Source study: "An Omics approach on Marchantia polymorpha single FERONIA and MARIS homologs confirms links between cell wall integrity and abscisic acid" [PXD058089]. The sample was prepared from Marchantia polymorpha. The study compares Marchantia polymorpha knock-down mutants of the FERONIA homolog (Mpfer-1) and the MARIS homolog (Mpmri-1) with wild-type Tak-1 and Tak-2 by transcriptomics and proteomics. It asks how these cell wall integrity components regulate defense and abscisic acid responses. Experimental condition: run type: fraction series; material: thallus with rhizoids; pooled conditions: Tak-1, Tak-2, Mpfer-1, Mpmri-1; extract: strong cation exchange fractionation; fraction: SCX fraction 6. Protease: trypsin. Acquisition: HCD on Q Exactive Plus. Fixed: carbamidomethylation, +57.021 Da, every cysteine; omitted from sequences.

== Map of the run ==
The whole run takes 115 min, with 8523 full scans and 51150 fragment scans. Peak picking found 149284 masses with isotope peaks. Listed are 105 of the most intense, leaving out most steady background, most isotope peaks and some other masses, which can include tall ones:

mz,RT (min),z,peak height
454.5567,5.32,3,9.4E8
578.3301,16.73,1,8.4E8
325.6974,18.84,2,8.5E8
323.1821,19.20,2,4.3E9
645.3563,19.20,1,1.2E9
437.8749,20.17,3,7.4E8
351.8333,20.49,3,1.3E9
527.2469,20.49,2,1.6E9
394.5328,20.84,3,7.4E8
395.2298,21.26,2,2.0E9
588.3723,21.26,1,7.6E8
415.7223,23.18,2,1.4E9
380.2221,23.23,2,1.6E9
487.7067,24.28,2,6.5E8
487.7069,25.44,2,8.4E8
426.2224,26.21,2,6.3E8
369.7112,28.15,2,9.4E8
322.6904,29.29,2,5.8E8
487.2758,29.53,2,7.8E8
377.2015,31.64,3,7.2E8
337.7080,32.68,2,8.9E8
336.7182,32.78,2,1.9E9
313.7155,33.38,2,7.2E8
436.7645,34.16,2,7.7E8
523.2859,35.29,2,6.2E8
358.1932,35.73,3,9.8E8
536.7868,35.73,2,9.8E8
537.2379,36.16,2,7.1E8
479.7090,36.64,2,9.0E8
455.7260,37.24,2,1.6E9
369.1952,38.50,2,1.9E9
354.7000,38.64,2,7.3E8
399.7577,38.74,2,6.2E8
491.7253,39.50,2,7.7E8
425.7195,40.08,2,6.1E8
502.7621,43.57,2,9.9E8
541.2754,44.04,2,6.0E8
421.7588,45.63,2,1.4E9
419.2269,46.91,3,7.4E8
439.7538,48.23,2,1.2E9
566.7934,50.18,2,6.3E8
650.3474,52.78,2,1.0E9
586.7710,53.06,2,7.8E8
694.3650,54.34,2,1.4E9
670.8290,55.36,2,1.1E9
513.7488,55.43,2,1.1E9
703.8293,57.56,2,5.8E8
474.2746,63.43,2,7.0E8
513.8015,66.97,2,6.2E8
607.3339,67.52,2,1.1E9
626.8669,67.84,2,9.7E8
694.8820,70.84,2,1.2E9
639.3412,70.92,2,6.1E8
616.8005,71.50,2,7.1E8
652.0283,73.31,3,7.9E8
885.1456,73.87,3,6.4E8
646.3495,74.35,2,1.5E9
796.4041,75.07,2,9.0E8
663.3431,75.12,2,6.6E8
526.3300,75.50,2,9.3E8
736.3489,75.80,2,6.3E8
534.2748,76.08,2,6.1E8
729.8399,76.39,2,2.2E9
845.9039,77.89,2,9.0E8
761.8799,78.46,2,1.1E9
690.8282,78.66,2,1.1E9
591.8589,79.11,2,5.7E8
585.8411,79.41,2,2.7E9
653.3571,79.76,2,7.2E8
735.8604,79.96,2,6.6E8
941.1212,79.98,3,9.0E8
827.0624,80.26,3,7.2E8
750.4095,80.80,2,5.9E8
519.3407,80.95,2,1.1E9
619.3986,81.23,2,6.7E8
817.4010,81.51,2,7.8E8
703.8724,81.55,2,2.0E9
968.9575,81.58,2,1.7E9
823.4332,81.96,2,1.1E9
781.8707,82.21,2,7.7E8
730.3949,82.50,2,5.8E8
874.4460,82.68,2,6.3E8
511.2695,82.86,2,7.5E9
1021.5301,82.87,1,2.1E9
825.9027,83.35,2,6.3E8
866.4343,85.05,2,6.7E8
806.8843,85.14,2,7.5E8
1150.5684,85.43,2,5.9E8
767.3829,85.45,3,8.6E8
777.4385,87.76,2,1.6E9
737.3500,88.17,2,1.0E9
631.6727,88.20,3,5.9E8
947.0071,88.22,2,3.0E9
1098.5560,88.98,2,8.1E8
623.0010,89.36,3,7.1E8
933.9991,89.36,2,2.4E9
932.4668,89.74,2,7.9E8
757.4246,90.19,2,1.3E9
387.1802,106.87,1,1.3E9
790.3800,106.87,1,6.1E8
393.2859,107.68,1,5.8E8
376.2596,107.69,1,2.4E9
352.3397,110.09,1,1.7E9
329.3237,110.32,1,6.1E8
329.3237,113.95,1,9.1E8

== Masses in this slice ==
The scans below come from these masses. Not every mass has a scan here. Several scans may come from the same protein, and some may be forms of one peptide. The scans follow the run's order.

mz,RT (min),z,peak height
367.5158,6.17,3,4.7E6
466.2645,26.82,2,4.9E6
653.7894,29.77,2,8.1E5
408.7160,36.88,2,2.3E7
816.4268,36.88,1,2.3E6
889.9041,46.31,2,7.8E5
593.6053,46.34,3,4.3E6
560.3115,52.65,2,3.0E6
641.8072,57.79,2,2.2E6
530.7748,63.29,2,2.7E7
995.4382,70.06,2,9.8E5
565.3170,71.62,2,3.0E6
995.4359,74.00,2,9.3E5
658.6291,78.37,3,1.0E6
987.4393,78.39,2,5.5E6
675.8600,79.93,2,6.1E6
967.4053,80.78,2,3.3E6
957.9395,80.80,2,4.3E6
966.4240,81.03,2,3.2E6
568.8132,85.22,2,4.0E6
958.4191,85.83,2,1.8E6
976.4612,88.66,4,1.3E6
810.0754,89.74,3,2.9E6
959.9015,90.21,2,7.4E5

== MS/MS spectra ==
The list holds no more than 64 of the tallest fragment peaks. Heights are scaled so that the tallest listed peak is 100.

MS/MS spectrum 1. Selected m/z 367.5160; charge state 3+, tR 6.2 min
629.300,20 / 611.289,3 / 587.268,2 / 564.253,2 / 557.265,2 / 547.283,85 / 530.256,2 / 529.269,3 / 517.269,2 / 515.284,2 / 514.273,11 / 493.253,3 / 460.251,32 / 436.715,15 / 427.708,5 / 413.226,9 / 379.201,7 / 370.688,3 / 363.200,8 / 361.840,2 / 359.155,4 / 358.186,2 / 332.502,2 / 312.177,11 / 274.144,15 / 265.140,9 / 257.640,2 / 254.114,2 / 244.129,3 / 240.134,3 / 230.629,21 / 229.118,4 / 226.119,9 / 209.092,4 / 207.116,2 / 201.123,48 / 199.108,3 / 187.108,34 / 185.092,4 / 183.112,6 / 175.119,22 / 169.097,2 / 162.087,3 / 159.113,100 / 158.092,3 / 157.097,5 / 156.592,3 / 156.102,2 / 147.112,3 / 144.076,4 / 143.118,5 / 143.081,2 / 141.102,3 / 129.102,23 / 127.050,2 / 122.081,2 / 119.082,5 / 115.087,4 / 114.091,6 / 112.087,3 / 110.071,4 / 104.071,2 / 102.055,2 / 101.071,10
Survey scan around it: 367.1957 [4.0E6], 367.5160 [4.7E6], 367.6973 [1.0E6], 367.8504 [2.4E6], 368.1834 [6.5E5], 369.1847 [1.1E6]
Matched peaks: 110.071: Imm-H, 112.087: Imm-R-NH3, 156.592: y2(2+), 158.092: y1-NH3, 175.119: y1, 201.123: a2, 207.116: y3(2+), 229.118: b2, 257.640: y4(2+), 312.177: y2, 359.155: int. DKD, 361.840: parent-NH3(3+), 370.688: y6-NH3(2+), 379.201: y6(2+), 413.226: y3, 427.708: y7-H2O(2+), 436.715: y7(2+), 493.253: y8(2+), 514.273: y4, 587.268: b5, 611.289: y5-H2O, 629.300: y5
Candidates, best first:
#1 DLDKDTTHR, 99%
From: ABC transporter E family member 2 (AXG93_242s1020, A0A176VNR2)

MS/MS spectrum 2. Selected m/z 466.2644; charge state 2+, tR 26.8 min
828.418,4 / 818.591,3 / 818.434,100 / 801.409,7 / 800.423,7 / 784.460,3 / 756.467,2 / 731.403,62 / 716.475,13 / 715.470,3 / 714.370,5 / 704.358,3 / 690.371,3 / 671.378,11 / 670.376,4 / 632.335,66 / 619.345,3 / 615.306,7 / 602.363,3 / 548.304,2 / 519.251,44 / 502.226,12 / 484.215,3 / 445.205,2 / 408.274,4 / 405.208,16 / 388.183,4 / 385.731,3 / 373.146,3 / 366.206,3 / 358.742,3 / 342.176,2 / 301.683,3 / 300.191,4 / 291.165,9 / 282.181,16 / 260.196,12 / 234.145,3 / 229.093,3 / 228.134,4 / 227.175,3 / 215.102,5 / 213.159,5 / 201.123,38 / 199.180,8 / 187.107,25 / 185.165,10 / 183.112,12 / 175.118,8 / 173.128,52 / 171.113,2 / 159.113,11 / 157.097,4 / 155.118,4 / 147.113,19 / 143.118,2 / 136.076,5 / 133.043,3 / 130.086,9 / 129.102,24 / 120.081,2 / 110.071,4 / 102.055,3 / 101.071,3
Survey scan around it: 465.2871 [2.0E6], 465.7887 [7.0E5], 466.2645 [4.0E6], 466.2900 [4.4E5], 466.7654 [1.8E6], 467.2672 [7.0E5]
Matched peaks: 129.102: y1-H2O, 130.086: y1-NH3, 147.113: y1, 159.113: int. SV-CO, 173.128: a2, 183.112: b2-H2O, 185.165: int. VI-CO, 187.107: int. SV, 201.123: b2, 213.159: int. VI, 228.134: int. IN, 229.093: int. NN, 234.145: y2, 282.181: b3-H2O, 291.165: y3, 300.191: b3, 342.176: int. INN, 366.206: y7(2+), 373.146: int. NNGS, 388.183: y4-NH3, 405.208: y4, 502.226: y5-NH3, 519.251: y5, 615.306: y6-NH3, 632.335: y6, 714.370: y7-NH3, 731.403: y7, 800.423: y8-H2O, 801.409: y8-NH3, 818.434: y8
Candidates, best first:
#1 ISVINNGSK, 99%
From: Uncharacterized protein (Mp_1g04340, A0AAF6ALE8)

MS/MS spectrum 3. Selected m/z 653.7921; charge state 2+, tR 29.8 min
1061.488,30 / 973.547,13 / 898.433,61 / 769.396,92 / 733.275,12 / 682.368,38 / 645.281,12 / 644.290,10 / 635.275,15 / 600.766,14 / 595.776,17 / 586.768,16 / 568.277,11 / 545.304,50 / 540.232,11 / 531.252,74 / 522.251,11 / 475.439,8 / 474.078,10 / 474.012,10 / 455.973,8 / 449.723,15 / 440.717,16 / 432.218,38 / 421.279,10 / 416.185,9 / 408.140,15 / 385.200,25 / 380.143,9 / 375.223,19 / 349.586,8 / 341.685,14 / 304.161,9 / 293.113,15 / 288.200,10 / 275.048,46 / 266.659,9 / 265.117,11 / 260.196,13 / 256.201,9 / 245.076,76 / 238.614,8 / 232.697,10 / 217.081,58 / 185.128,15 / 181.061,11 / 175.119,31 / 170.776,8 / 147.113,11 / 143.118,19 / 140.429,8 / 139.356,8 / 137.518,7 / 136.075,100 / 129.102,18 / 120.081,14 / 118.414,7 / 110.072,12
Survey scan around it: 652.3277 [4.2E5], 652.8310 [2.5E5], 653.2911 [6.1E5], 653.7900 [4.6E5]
Matched peaks: no assignments
Candidates, best first: unknown

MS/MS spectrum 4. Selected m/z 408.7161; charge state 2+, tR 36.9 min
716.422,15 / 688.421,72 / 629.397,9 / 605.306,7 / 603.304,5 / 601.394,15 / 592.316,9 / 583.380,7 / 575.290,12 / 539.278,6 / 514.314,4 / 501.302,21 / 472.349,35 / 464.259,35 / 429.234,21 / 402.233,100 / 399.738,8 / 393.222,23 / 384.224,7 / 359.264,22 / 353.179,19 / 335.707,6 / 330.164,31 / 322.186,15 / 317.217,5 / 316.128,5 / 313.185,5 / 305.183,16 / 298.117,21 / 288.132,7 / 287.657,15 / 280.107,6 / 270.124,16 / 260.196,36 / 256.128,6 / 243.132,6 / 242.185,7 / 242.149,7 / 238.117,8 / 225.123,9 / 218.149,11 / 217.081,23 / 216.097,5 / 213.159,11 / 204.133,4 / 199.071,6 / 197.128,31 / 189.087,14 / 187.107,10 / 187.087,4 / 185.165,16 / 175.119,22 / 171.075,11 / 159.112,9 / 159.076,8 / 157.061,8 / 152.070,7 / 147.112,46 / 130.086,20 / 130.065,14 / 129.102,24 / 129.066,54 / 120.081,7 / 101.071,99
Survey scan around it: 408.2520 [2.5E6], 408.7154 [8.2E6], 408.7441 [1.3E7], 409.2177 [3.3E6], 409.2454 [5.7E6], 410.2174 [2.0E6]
Matched peaks: 129.102: y1-H2O, 130.086: y1-NH3, 147.112: y1, 218.149: y2, 238.117: int. PSA-H2O, 242.149: y5-H2O(2+), 256.128: int. PSA, 288.132: a2, 298.117: b2-H2O, 305.183: y3, 316.128: b2, 384.224: y4-H2O, 402.233: y4, 501.302: y5
Candidates, best first:
#1 EWVPSAK, 90%
From: 1,4-alpha-glucan branching enzyme (AXG93_3873s1260, A0A176VHX8)
Further peaks fit a co-eluting peptide: GASEIVLK/2 at m/z 408.74, with 129.066: b2, 216.097: b3, 260.196: y2, 359.264: y3, 472.349: y4, 601.394: y5, 688.421: y6

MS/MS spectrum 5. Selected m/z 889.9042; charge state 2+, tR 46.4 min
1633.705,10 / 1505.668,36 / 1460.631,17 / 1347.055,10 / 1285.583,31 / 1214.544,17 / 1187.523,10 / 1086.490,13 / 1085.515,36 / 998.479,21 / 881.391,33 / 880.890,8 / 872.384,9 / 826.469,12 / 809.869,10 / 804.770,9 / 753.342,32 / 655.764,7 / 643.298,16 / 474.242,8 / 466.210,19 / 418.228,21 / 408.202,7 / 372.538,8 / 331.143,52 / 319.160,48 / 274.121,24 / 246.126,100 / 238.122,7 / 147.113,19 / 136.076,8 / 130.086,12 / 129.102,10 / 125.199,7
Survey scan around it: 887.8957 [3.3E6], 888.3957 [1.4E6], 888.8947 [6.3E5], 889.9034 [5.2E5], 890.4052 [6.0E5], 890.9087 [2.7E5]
Matched peaks: 129.102: y1-H2O, 130.086: y1-NH3, 136.076: Imm-Y, 147.113: y1, 246.126: a2, 274.121: b2, 319.160: y3, 331.143: b3, 418.228: y4, 643.298: y12(2+), 753.342: y14(2+), 809.869: y15(2+), 880.890: parent-H2O(2+), 881.391: parent-NH3(2+), 998.479: y9, 1085.515: y10, 1214.544: y11, 1285.583: y12, 1460.631: b13, 1505.668: y14
Candidates, best first:
#1 CIGYAESHDQSLVGDK, 99%
From: 1,4-alpha-glucan branching enzyme (AXG93_3873s1260, A0A176VHX8)

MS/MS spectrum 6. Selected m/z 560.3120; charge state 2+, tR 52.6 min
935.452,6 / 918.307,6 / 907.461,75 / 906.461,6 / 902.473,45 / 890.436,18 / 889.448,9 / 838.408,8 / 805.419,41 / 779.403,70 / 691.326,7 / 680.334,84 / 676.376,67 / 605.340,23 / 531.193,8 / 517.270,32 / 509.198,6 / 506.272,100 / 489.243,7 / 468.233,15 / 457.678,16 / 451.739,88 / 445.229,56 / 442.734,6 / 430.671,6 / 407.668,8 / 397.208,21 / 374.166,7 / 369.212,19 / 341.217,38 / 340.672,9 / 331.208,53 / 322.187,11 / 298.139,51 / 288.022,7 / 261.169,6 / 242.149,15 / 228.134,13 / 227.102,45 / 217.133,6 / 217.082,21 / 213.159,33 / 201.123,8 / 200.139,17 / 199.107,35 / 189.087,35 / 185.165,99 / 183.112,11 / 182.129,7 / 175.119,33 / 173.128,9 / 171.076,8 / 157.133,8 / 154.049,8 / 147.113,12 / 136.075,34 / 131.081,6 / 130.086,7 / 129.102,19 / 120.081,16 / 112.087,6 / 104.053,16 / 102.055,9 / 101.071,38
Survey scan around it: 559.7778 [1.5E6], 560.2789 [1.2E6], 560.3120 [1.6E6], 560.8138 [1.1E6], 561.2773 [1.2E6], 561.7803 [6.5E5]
Matched peaks: 101.071: Imm-Q, 112.087: Imm-R-NH3, 136.075: Imm-Y, 175.119: y1, 185.165: a2, 213.159: b2, 331.208: y3, 340.672: y6(2+), 341.217: b3, 445.229: y8-H2O(2+), 517.270: y5, 680.334: y6, 779.403: y7, 889.448: y8-H2O, 890.436: y8-NH3, 907.461: y8
Candidates, best first:
#1 VIQVYADGVR, 99%
From: Cleavage and polyadenylation specificity factor subunit 1 (AXG93_4542s1480, A0A176W0N2)

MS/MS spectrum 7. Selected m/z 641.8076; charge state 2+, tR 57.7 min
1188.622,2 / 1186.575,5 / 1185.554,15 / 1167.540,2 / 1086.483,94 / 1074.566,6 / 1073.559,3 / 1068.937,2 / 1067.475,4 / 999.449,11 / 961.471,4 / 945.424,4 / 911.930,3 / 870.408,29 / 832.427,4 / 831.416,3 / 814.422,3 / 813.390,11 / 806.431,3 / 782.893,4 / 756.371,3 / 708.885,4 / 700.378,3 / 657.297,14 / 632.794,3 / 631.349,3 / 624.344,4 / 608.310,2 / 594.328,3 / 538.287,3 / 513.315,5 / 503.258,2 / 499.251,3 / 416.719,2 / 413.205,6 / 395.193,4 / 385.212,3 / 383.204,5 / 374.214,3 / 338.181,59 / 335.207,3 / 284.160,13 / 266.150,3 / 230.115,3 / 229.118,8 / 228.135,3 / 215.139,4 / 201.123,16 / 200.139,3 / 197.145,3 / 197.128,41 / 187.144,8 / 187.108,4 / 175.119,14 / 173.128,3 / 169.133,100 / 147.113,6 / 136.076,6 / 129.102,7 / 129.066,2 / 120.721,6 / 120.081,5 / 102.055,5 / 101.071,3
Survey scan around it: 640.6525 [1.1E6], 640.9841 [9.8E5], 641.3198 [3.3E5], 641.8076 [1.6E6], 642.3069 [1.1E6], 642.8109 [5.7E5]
Matched peaks: 102.055: Imm-E, 120.081: Imm-F, 136.076: Imm-Y, 169.133: a2, 175.119: y1, 187.108: int. VS, 197.128: b2, 266.150: b3-H2O, 284.160: b3, 338.181: y2, 395.193: b4-H2O, 413.205: b4, 632.794: parent-H2O(2+), 657.297: y5, 756.371: y6, 813.390: y7, 870.408: y8, 945.424: b10, 999.449: y9, 1086.483: y10, 1167.540: y11-H2O, 1185.554: y11
Candidates, best first:
#1 PVSEGGVGFDYR, 99%
From: 1,4-alpha-glucan branching enzyme (AXG93_3873s1260, A0A176VHX8)

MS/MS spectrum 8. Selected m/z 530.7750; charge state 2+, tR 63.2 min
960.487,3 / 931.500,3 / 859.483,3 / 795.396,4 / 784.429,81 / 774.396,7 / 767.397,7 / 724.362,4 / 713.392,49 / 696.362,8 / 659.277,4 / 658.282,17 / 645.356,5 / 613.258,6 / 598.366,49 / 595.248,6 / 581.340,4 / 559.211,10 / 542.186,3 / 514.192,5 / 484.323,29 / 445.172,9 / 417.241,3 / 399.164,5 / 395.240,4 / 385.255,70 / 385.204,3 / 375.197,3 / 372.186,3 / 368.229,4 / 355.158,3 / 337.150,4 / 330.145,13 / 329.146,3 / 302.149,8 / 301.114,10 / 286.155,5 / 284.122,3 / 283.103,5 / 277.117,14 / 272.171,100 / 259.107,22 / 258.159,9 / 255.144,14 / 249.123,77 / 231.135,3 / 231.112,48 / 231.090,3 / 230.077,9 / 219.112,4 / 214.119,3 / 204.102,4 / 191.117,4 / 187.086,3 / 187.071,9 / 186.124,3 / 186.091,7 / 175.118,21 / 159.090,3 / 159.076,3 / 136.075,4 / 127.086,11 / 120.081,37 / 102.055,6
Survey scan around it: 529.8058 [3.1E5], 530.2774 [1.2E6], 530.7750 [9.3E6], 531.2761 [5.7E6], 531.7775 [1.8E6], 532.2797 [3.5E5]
Matched peaks: 102.055: a1, 120.081: Imm-F, 159.076: int. AD-CO, 175.118: y1, 186.124: int. NV-CO, 187.071: int. AD, 191.117: int. FA-CO, 214.119: int. NV, 219.112: int. FA, 230.077: int. DN, 249.123: a2, 255.144: y2-NH3, 259.107: b2-H2O, 272.171: y2, 277.117: b2, 301.114: int. ADN, 329.146: int. DNV, 330.145: b3-H2O, 368.229: y3-NH3, 385.255: y3, 445.172: b4-H2O, 484.323: y4, 559.211: b5-H2O, 581.340: y5-NH3, 598.366: y5, 658.282: b6-H2O, 696.362: y6-NH3, 713.392: y6, 767.397: y7-NH3, 784.429: y7, 931.500: y8
Candidates, best first:
#1 EFADNVLPR, 99%
From: 1,4-alpha-glucan branching enzyme (AXG93_3873s1260, A0A176VHX8)

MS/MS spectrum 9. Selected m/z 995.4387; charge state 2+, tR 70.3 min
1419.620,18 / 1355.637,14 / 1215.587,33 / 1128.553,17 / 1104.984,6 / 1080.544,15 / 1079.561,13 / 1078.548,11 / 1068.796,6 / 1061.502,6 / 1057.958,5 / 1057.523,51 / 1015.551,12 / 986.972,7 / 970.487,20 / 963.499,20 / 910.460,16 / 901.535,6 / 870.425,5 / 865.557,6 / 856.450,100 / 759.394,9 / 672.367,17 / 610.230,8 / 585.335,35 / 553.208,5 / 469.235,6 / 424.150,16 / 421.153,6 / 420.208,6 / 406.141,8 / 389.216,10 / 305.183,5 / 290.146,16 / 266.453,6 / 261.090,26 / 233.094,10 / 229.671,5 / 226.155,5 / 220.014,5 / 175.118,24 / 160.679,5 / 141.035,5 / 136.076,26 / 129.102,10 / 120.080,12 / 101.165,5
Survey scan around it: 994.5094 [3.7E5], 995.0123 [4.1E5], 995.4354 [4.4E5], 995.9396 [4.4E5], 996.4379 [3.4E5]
Matched peaks: 120.080: Imm-F, 136.076: Imm-Y, 175.118: y1, 233.094: a2, 261.090: b2, 290.146: y2, 389.216: y3, 406.141: b3-H2O, 424.150: b3, 553.208: b4-H2O, 585.335: y5, 610.230: b5-H2O, 672.367: y6, 759.394: y7, 856.450: y8, 970.487: y9, 1057.523: y10, 1128.553: y11, 1215.587: y12
Candidates, best first:
#1 EMYFGM(ox)SASNPSSPVVDR, 99%
From: 1,4-alpha-glucan branching enzyme (AXG93_3873s1260, A0A176VHX8)

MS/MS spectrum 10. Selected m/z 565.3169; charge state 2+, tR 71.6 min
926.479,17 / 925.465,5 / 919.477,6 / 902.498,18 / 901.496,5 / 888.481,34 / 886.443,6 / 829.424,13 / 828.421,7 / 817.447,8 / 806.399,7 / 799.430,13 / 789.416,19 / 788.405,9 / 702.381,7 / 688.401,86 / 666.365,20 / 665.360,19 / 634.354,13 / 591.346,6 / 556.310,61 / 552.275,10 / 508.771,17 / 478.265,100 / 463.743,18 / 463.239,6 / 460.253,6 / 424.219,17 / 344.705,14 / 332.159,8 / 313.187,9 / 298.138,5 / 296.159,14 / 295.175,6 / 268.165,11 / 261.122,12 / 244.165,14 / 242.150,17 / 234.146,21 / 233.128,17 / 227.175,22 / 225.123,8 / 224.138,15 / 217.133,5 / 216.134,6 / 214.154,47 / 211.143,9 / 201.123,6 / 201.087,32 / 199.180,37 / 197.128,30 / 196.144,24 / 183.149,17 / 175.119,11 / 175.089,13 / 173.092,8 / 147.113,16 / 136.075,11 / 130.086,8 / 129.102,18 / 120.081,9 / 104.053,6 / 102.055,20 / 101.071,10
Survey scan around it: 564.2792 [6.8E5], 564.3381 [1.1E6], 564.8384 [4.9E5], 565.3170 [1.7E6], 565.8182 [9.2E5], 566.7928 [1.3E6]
Matched peaks: 101.071: a1, 102.055: Imm-E, 120.081: Imm-F, 129.102: y1-H2O, 130.086: y1-NH3, 147.113: y1, 173.092: int. AE-CO, 183.149: int. PL-CO, 201.087: int. AE, 211.143: int. PL, 214.154: a2, 216.134: y2-H2O, 224.138: b2-H2O, 225.123: b2-NH3, 234.146: y2, 242.150: b2, 295.175: b3-H2O, 296.159: b3-NH3, 298.138: int. AEP, 313.187: b3, 332.159: int. PFS, 344.705: y6(2+), 424.219: b4-H2O, 460.253: y4-H2O, 478.265: y4, 556.310: parent-H2O(2+), 591.346: y5, 634.354: b6-H2O, 688.401: y6, 799.430: y7-H2O, 817.447: y7, 888.481: y8
Candidates, best first:
#1 QLAEPLPFSK, 99%
From: Macrophage erythroblast attacher (AXG93_1480s1090, A0A176W0V9)

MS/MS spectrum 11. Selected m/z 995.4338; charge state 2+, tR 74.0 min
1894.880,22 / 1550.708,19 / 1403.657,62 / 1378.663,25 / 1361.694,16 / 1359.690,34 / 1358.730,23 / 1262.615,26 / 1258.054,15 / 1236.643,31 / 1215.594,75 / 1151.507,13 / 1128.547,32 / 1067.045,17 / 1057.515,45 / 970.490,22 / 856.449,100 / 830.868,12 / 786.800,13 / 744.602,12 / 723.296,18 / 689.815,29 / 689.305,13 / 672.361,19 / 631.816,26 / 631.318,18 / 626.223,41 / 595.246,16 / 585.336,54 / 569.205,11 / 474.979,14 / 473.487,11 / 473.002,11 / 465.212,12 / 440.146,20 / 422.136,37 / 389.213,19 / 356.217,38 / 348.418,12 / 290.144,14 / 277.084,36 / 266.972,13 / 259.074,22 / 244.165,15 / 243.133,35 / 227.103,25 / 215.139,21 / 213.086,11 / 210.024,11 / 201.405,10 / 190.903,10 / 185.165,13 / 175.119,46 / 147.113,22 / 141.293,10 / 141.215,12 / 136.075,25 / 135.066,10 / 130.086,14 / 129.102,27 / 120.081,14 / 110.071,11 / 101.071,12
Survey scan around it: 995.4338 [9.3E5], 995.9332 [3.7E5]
The same precursor as scan 9, but 4 min later. A modification may sit on another residue here, which would move the fragments between the two sites. Recurring here: that scan's y3, y5, y6, y8, y9, y10, y11 and y12.
Matched peaks: 120.081: Imm-F, 136.075: Imm-Y, 175.119: y1, 213.086: b2-CH4SO, 259.074: b2-H2O, 277.084: b2, 290.144: y2, 389.213: y3, 422.136: b3-H2O, 440.146: b3, 569.205: b4-H2O, 585.336: y5, 626.223: b5-H2O, 672.361: y6, 856.449: y8, 970.490: y9, 1057.515: y10, 1128.547: y11, 1215.594: y12, 1403.657: y14, 1550.708: y15
Candidates, best first:
#1 EM(ox)YFGMSASNPSSPVVDR, 99%
From: 1,4-alpha-glucan branching enzyme (AXG93_3873s1260, A0A176VHX8)

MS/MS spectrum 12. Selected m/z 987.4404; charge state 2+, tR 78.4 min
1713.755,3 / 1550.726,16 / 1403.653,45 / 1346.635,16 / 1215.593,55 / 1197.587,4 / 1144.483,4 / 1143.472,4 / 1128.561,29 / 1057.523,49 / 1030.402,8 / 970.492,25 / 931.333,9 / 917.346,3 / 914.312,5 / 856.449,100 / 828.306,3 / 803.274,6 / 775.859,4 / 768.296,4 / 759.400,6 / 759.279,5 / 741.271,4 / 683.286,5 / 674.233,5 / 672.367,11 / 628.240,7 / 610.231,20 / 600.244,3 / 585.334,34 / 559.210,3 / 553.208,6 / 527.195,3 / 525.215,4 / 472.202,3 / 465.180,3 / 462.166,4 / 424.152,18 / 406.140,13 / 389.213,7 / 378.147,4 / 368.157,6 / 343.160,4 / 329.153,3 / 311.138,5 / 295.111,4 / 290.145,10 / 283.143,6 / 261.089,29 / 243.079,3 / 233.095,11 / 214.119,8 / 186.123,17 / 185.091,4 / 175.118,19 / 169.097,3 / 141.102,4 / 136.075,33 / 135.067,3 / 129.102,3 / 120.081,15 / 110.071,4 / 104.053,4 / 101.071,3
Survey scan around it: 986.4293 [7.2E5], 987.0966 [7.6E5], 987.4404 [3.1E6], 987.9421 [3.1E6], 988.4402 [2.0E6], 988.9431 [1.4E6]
Compared with scan 11, the neutral mass is about 15.99 Da lighter. Shared peaks include that scan's y6, y8, y9, y10, y11, y12, y14 and y15. Shifted by that mass: scan 11's b3 to 424.152.
Matched peaks: 104.053: Imm-M, 120.081: Imm-F, 136.075: Imm-Y, 175.118: y1, 185.091: int. PS, 233.095: a2, 243.079: b2-H2O, 261.089: b2, 283.143: int. YF-CO, 290.145: y2, 295.111: int. MY, 311.138: int. YF, 368.157: int. YFG, 389.213: y3, 406.140: b3-H2O, 424.152: b3, 553.208: b4-H2O, 585.334: y5, 600.244: a5, 610.231: b5-H2O, 628.240: b5, 672.367: y6, 741.271: b6-H2O, 759.279: b6, 759.400: y7, 775.859: y15(2+), 828.306: b7-H2O, 856.449: y8, 917.346: b8, 970.492: y9, 1057.523: y10, 1128.561: y11, 1197.587: y12-H2O, 1215.593: y12, 1346.635: y13, 1403.653: y14, 1550.726: y15
Candidates, best first:
#1 EMYFGMSASNPSSPVVDR, 99%
From: 1,4-alpha-glucan branching enzyme (AXG93_3873s1260, A0A176VHX8)

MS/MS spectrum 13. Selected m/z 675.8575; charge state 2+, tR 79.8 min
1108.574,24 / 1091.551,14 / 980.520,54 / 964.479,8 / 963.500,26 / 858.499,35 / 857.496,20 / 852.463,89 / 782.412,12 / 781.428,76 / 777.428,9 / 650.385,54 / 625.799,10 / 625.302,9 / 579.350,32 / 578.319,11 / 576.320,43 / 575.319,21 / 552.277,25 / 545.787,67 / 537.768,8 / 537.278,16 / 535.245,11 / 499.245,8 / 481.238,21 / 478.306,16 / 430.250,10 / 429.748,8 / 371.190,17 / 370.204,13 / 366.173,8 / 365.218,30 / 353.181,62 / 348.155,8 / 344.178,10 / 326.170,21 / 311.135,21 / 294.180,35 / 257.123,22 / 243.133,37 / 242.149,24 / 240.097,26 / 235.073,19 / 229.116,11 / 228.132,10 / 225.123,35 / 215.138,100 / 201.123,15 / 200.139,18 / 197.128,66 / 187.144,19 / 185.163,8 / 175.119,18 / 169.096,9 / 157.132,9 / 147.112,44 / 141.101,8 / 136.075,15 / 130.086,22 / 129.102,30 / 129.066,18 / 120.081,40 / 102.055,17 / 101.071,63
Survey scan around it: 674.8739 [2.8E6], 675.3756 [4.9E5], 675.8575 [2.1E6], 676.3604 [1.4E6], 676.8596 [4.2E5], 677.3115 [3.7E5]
Matched peaks: 101.071: Imm-Q, 102.055: a1, 120.081: Imm-F, 129.102: y1-H2O, 130.086: y1-NH3, 147.112: y1, 215.138: a2, 225.123: b2-H2O, 242.149: int. LQ, 243.133: b2, 257.123: int. QQ, 294.180: y2, 353.181: b3-H2O, 365.218: y3, 370.204: int. LQQ, 371.190: b3, 478.306: y4, 481.238: b4-H2O, 499.245: b4, 545.787: y10-H2O(2+), 552.277: b5-H2O, 579.350: y5, 650.385: y6, 781.428: y7, 852.463: y8, 963.500: y9-NH3, 980.520: y9, 1091.551: y10-NH3, 1108.574: y10
Candidates, best first:
#1 ELQQAMATLAFK, 99%
From: Macrophage erythroblast attacher (AXG93_1480s1090, A0A176W0V9)

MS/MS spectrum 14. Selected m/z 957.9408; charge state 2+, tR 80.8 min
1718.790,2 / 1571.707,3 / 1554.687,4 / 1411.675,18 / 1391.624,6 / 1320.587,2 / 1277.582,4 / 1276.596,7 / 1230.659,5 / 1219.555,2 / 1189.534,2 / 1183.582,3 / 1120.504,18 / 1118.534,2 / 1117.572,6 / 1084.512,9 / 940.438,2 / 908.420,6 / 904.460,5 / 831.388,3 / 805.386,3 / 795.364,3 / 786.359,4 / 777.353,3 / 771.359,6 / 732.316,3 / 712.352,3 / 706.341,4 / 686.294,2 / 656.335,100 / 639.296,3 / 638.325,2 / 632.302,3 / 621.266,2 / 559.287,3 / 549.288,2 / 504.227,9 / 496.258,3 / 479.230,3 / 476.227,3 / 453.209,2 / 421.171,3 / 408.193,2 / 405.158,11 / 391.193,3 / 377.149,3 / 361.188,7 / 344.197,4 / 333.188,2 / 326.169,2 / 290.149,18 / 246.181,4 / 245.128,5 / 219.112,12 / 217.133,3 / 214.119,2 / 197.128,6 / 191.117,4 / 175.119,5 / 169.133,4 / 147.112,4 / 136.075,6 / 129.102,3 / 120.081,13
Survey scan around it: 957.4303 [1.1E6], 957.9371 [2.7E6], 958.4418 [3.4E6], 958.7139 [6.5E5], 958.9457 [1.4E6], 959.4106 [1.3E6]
Matched peaks: 120.081: Imm-F, 136.075: Imm-Y, 175.119: y1, 191.117: a2, 214.119: int. AAA, 219.112: b2, 290.149: b3, 361.188: b4, 391.193: y3, 421.171: int. AAYD, 479.230: y8(2+), 559.287: y5, 621.266: b6-H2O, 638.325: y6-H2O, 656.335: y6, 771.359: y7, 777.353: b8-H2O, 795.364: b8, 1120.504: y9, 1219.555: y10, 1276.596: y11, 1391.624: y12, 1554.687: y13
Candidates, best first:
#1 FAAAYDGVYWDPPASER, 99%
From: 1,4-alpha-glucan branching enzyme (AXG93_3873s1260, A0A176VHX8)

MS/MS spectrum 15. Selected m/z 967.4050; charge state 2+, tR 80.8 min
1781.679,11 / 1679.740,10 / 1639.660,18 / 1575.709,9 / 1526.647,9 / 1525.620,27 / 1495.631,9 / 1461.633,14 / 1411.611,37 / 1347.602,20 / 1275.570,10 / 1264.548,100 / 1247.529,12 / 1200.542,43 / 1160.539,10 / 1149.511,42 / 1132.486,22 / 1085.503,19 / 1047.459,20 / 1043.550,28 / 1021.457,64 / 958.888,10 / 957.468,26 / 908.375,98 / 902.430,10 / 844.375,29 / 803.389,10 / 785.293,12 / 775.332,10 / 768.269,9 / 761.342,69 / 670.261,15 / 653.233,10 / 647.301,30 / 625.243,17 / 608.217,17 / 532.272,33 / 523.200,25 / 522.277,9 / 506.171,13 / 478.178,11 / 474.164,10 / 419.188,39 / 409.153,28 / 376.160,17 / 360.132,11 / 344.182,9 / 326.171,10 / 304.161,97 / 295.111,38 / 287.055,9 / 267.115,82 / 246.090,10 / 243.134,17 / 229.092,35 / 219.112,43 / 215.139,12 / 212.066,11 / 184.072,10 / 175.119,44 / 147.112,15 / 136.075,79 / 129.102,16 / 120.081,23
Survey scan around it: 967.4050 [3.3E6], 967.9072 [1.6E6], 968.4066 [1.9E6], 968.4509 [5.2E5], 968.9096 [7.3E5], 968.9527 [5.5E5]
Matched peaks: 120.081: Imm-F, 136.075: Imm-Y, 175.119: y1, 229.092: int. NN, 246.090: int. MN, 267.115: a2, 295.111: b2, 304.161: y2, 360.132: int. MNN, 376.160: int. NNF, 409.153: b3, 419.188: y3, 506.171: b4-NH3, 523.200: b4, 532.272: y4, 647.301: y5, 653.233: b5-NH3, 670.261: b5, 761.342: y6, 768.269: b6-NH3, 785.293: b6, 844.375: y7-CH4SO, 908.375: y7, 957.468: y8-CH4SO, 958.888: parent-NH3(2+), 1021.457: y8, 1132.486: y9-NH3, 1149.511: y9, 1200.542: y10-CH4SO, 1247.529: y10-NH3, 1264.548: y10, 1411.611: y11, 1575.709: y13-CH4SO
Candidates, best first:
#1 YMNNFDQLM(ox)NDLDER, 99%
From: 1,4-alpha-glucan branching enzyme (AXG93_3873s1260, A0A176VHX8)

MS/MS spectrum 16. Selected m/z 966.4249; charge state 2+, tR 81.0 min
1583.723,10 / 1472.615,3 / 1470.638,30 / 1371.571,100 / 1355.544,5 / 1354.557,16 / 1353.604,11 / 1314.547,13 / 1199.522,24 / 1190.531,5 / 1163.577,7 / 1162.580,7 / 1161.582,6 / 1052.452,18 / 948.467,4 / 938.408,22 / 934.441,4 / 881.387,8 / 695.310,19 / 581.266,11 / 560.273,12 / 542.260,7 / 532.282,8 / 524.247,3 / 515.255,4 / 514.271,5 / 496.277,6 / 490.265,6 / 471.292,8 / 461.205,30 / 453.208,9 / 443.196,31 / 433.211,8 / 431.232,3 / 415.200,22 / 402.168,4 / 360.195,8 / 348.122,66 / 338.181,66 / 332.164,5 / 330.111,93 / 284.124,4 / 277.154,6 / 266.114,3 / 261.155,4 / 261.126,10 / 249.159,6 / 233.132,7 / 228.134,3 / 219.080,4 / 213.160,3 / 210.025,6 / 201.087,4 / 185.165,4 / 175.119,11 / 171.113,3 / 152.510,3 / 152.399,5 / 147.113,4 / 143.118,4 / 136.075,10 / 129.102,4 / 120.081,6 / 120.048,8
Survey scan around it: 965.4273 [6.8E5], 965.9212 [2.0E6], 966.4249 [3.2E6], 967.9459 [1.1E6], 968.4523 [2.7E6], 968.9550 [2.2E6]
Matched peaks: 120.081: Imm-F, 136.075: Imm-Y, 175.119: y1, 185.165: int. LV-CO, 201.087: b2, 213.160: int. LV, 219.080: int. AM(ox), 233.132: int. M(ox)L-CO, 261.126: int. M(ox)L, 284.124: b3-CH4SO, 330.111: b3-H2O, 332.164: int. AM(ox)L, 338.181: y2, 348.122: b3, 360.195: int. M(ox)LV, 431.232: int. AM(ox)LV, 433.211: a4, 443.196: b4-H2O, 453.208: y3, 461.205: b4, 496.277: b5-CH4SO, 524.247: y4, 532.282: a5, 542.260: b5-H2O, 560.273: b5, 581.266: y5, 695.310: y6, 881.387: y7, 938.408: y8, 1052.452: y9, 1199.522: y10, 1314.547: y11, 1371.571: y12, 1470.638: y13, 1583.723: y14
Candidates, best first:
#1 EAM(ox)LVGDFNGWNGADYR as its M+1 isotope, 99%
From: 1,4-alpha-glucan branching enzyme (AXG93_3873s1260, A0A176VHX8)

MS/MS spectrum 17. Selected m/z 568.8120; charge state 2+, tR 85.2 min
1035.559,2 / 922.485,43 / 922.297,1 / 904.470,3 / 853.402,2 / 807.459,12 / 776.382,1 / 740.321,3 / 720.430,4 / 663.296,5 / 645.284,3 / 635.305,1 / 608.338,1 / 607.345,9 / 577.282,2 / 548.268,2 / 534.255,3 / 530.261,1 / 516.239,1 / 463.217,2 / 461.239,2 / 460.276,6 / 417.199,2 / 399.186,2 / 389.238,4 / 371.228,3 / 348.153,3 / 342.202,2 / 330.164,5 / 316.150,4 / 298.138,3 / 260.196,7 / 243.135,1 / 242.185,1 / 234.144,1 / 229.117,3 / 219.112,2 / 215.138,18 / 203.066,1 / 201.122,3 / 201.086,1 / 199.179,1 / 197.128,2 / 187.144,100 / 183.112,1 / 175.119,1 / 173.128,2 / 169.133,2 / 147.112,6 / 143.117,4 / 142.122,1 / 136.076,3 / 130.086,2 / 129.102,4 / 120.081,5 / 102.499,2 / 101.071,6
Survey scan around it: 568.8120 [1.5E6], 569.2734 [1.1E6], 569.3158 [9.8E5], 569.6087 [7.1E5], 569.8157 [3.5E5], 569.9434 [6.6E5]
Matched peaks: 120.081: Imm-F, 129.102: y1-H2O, 130.086: y1-NH3, 147.112: y1, 173.128: int. SL-CO, 183.112: int. SL-H2O, 187.144: a2, 197.128: b2-H2O, 201.086: int. AE, 201.122: int. SL, 203.066: int. DS, 215.138: b2, 219.112: int. FA, 229.117: int. LD, 242.185: y2-H2O, 243.135: int. EI, 260.196: y2, 298.138: int. LDS-H2O, 316.150: int. LDS, 330.164: b3, 348.153: int. FAE, 371.228: y3-H2O, 389.238: y3, 399.186: b4-H2O, 417.199: b4, 460.276: y4, 461.239: int. LFAE, 463.217: int. DSLF, 607.345: y5, 720.430: y6, 807.459: y7, 904.470: y8-H2O, 922.485: y8
Candidates, best first:
#1 TLDSLFAEIK, 99%
From: Uncharacterized protein (Mp_1g04340, A0AAF6ALE8)

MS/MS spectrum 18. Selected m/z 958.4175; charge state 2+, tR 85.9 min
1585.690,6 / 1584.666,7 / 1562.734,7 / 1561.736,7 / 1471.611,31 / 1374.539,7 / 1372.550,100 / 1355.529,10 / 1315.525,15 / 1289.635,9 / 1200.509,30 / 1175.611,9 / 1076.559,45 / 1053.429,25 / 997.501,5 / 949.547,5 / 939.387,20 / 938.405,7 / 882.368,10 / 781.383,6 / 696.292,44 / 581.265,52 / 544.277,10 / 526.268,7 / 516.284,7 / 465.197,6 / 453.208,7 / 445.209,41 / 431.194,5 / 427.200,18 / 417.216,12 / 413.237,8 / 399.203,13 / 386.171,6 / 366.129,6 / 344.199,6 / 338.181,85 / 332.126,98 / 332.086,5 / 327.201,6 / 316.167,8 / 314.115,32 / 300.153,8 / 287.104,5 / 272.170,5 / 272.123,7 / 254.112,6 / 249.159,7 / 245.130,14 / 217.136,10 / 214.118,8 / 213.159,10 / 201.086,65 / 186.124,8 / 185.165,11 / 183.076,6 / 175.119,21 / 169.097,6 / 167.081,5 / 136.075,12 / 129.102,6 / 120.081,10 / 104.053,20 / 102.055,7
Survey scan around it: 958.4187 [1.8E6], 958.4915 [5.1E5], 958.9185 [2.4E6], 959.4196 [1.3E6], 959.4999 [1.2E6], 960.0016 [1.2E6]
Matched peaks: 102.055: a1, 104.053: Imm-M, 120.081: Imm-F, 136.075: Imm-Y, 175.119: y1, 183.076: b2-H2O, 185.165: int. LV-CO, 201.086: b2, 213.159: int. LV, 217.136: int. ML-CO, 245.130: int. ML, 272.123: int. VGD, 314.115: b3-H2O, 316.167: int. AML, 332.126: b3, 338.181: y2, 344.199: int. MLV, 417.216: a4, 427.200: b4-H2O, 445.209: b4, 453.208: y3, 516.284: a5, 526.268: b5-H2O, 544.277: b5, 581.265: y5, 696.292: y6, 882.368: y7, 939.387: y8, 1053.429: y9, 1200.509: y10, 1315.525: y11, 1355.529: y12-NH3, 1372.550: y12, 1471.611: y13
Candidates, best first:
#1 EAMLVGDFNGWN(deam)GADYR, 99%
From: 1,4-alpha-glucan branching enzyme (AXG93_3873s1260, A0A176VHX8)

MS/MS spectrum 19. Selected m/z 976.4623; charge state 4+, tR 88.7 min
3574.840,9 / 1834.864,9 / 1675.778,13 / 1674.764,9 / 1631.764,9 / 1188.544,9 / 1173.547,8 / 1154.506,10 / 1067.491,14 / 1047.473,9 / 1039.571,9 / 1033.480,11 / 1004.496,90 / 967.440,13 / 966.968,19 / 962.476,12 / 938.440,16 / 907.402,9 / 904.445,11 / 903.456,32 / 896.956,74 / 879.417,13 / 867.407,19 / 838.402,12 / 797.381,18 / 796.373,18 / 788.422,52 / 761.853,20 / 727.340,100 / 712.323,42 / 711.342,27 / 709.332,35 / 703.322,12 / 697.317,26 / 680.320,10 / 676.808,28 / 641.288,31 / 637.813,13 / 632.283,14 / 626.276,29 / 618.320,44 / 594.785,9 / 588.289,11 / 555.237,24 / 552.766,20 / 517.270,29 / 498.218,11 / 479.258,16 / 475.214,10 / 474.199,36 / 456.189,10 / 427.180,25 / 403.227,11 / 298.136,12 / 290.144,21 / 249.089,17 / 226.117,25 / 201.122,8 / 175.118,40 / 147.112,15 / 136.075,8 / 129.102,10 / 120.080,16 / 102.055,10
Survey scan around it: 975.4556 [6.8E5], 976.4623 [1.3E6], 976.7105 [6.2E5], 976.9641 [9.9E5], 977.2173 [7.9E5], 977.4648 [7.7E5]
Matched peaks: no assignments
Candidates, best first: no confident match

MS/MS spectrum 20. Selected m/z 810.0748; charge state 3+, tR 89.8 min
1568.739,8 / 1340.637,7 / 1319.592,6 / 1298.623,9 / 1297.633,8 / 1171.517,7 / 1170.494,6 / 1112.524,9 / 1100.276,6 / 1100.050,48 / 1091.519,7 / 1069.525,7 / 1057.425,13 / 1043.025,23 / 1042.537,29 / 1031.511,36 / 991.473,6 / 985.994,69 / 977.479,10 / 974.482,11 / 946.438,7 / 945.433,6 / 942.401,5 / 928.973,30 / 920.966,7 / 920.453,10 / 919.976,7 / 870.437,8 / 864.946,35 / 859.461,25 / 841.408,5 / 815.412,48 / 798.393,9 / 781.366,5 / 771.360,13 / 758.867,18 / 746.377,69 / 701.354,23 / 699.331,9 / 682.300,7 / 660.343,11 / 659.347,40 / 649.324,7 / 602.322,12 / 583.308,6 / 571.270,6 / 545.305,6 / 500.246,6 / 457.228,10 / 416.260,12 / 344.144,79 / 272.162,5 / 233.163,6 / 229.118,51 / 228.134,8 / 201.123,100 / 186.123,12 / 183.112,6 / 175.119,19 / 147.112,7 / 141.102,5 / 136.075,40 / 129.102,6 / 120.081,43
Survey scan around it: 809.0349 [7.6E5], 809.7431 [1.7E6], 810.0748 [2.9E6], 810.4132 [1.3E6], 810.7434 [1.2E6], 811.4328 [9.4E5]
Matched peaks: 175.119: y1, 201.123: a2, 228.134: int. LN, 229.118: b2, 344.144: b3, 416.260: y3, 457.228: b4, 500.246: int. LDRD, 545.305: y4, 571.270: b5, 602.322: y5, 649.324: b11(2+), 659.347: y6, 682.300: b6-NH3, 699.331: b6, 701.354: y13(2+), 746.377: y7, 758.867: y14(2+), 781.366: b7-NH3, 798.393: b7, 815.412: y15(2+), 859.461: y8, 864.946: y16(2+), 919.976: y17-H2O(2+), 920.453: y17-NH3(2+), 928.973: y17(2+), 974.482: y9, 977.479: y18-NH3(2+), 985.994: y18(2+), 1031.511: y10, 1042.537: y19(2+), 1100.050: y20(2+), 1297.633: b11, 1568.739: b14
Candidates, best first:
#1 DLDLNQVLDRDVGDLSGGELQR as its M+1 isotope, 99%
From: ABC transporter E family member 2 (AXG93_242s1020, A0A176VNR2)

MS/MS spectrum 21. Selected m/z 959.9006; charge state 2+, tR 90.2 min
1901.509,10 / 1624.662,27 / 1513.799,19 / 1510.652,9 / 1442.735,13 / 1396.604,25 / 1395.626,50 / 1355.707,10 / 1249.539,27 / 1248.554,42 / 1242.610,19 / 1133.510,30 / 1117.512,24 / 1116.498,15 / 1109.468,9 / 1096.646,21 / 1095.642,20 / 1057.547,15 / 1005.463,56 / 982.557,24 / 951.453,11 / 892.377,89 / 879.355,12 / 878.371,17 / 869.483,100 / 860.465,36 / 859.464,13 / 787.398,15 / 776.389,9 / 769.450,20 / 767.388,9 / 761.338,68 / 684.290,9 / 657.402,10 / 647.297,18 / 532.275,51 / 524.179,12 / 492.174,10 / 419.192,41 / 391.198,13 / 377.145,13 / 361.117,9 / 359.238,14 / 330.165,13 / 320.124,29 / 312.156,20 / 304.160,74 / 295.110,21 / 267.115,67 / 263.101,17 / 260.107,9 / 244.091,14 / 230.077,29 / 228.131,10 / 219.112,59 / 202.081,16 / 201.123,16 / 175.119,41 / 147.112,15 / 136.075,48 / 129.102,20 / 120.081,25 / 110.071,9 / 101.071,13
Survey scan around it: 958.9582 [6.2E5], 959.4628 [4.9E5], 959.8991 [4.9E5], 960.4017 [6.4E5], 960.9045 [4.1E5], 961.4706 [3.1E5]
Compared with scan 15, this peptide measures about 15.01 Da lighter. Shared peaks include scan 15's b2, y1, y2, y3, y4, y5 and y6.
Matched peaks: 101.071: Imm-Q, 120.081: Imm-F, 136.075: Imm-Y, 175.119: y1, 202.081: int. NN(deam)-CO, 230.077: int. NN(deam), 244.091: int. DQ, 263.101: int. N(deam)F, 267.115: a2, 295.110: b2, 304.160: y2, 361.117: int. MNN(deam), 377.145: int. NN(deam)F, 419.192: y3, 492.174: int. NN(deam)FD, 524.179: b4, 532.275: y4, 647.297: y5, 761.338: y6, 878.371: y14(2+), 892.377: y7, 1005.463: y8, 1116.498: y9-NH3, 1133.510: y9, 1248.554: y10, 1395.626: y11, 1510.652: y12, 1624.662: y13
Candidates, best first:
#1 YMNN(deam)FDQLMNDLDER, 90%
#2 YMN(deam)NFDQLMNDLDER, 10%
Too few site-determining ions to place the modification firmly.
From: 1,4-alpha-glucan branching enzyme (AXG93_3873s1260, A0A176VHX8)

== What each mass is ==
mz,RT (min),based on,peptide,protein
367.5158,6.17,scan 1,DLDKDTTHR,ABC transporter E family member 2 (A0A176VNR2)
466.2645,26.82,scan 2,ISVINNGSK,Uncharacterized protein (A0AAF6ALE8)
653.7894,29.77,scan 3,no label,-
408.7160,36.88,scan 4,EWVPSAK,"1,4-alpha-glucan branching enzyme (A0A176VHX8)"
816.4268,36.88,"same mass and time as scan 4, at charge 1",EWVPSAK,"1,4-alpha-glucan branching enzyme (A0A176VHX8)"
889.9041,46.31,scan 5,CIGYAESHDQSLVGDK,"1,4-alpha-glucan branching enzyme (A0A176VHX8)"
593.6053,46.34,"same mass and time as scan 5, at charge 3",CIGYAESHDQSLVGDK,"1,4-alpha-glucan branching enzyme (A0A176VHX8)"
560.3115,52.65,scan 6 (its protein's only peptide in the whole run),VIQVYADGVR,Cleavage and polyadenylation specificity factor subunit 1 (A0A176W0N2) (rests on one peptide)
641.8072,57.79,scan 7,PVSEGGVGFDYR,"1,4-alpha-glucan branching enzyme (A0A176VHX8)"
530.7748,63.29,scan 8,EFADNVLPR,"1,4-alpha-glucan branching enzyme (A0A176VHX8)"
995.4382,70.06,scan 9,EMYFGM(ox)SASNPSSPVVDR,"1,4-alpha-glucan branching enzyme (A0A176VHX8)"
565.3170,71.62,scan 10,QLAEPLPFSK,Macrophage erythroblast attacher (A0A176W0V9)
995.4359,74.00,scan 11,EM(ox)YFGMSASNPSSPVVDR,"1,4-alpha-glucan branching enzyme (A0A176VHX8)"
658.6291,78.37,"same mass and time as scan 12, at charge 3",EMYFGMSASNPSSPVVDR,"1,4-alpha-glucan branching enzyme (A0A176VHX8)"
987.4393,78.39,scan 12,EMYFGMSASNPSSPVVDR,"1,4-alpha-glucan branching enzyme (A0A176VHX8)"
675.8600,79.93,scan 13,ELQQAMATLAFK,Macrophage erythroblast attacher (A0A176W0V9)
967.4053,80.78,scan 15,YMNNFDQLM(ox)NDLDER,"1,4-alpha-glucan branching enzyme (A0A176VHX8)"
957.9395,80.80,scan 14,FAAAYDGVYWDPPASER,"1,4-alpha-glucan branching enzyme (A0A176VHX8)"
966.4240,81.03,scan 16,EAM(ox)LVGDFNGWNGADYR as its M+1 isotope,"1,4-alpha-glucan branching enzyme (A0A176VHX8)"
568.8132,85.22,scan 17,TLDSLFAEIK,Uncharacterized protein (A0AAF6ALE8)
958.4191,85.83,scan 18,EAMLVGDFNGWN(deam)GADYR,"1,4-alpha-glucan branching enzyme (A0A176VHX8)"
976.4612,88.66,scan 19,no label,-
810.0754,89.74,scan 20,DLDLNQVLDRDVGDLSGGELQR as its M+1 isotope,ABC transporter E family member 2 (A0A176VNR2)
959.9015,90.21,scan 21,YMNN(deam)FDQLMNDLDER (site uncertain),"1,4-alpha-glucan branching enzyme (A0A176VHX8)"

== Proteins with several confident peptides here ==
- Scans 1 and 20: 2 peptides of ABC transporter E family member 2 (AXG93_242s1020, A0A176VNR2). These scans cover residues 78-86 and 203-224 of its 605 residues.
- Scans 2 and 17: 2 peptides of Uncharacterized protein (Mp_1g04340, A0AAF6ALE8). These scans cover residues 150-158 and 209-218 of its 255 residues.
- Scans 4, 5, 7, 8, 9, 11, 12, 14, 15, 16, 18 and 21: 8 peptides of 1,4-alpha-glucan branching enzyme (AXG93_3873s1260, A0A176VHX8). These scans cover residues 162-185, 242-258, 293-301, 501-512, 551-566, 576-593 and 657-671 of its 831 residues.
- Scans 10 and 13: 2 peptides of Macrophage erythroblast attacher (AXG93_1480s1090, A0A176W0V9). These scans cover residues 429-440 and 514-523 of its 589 residues.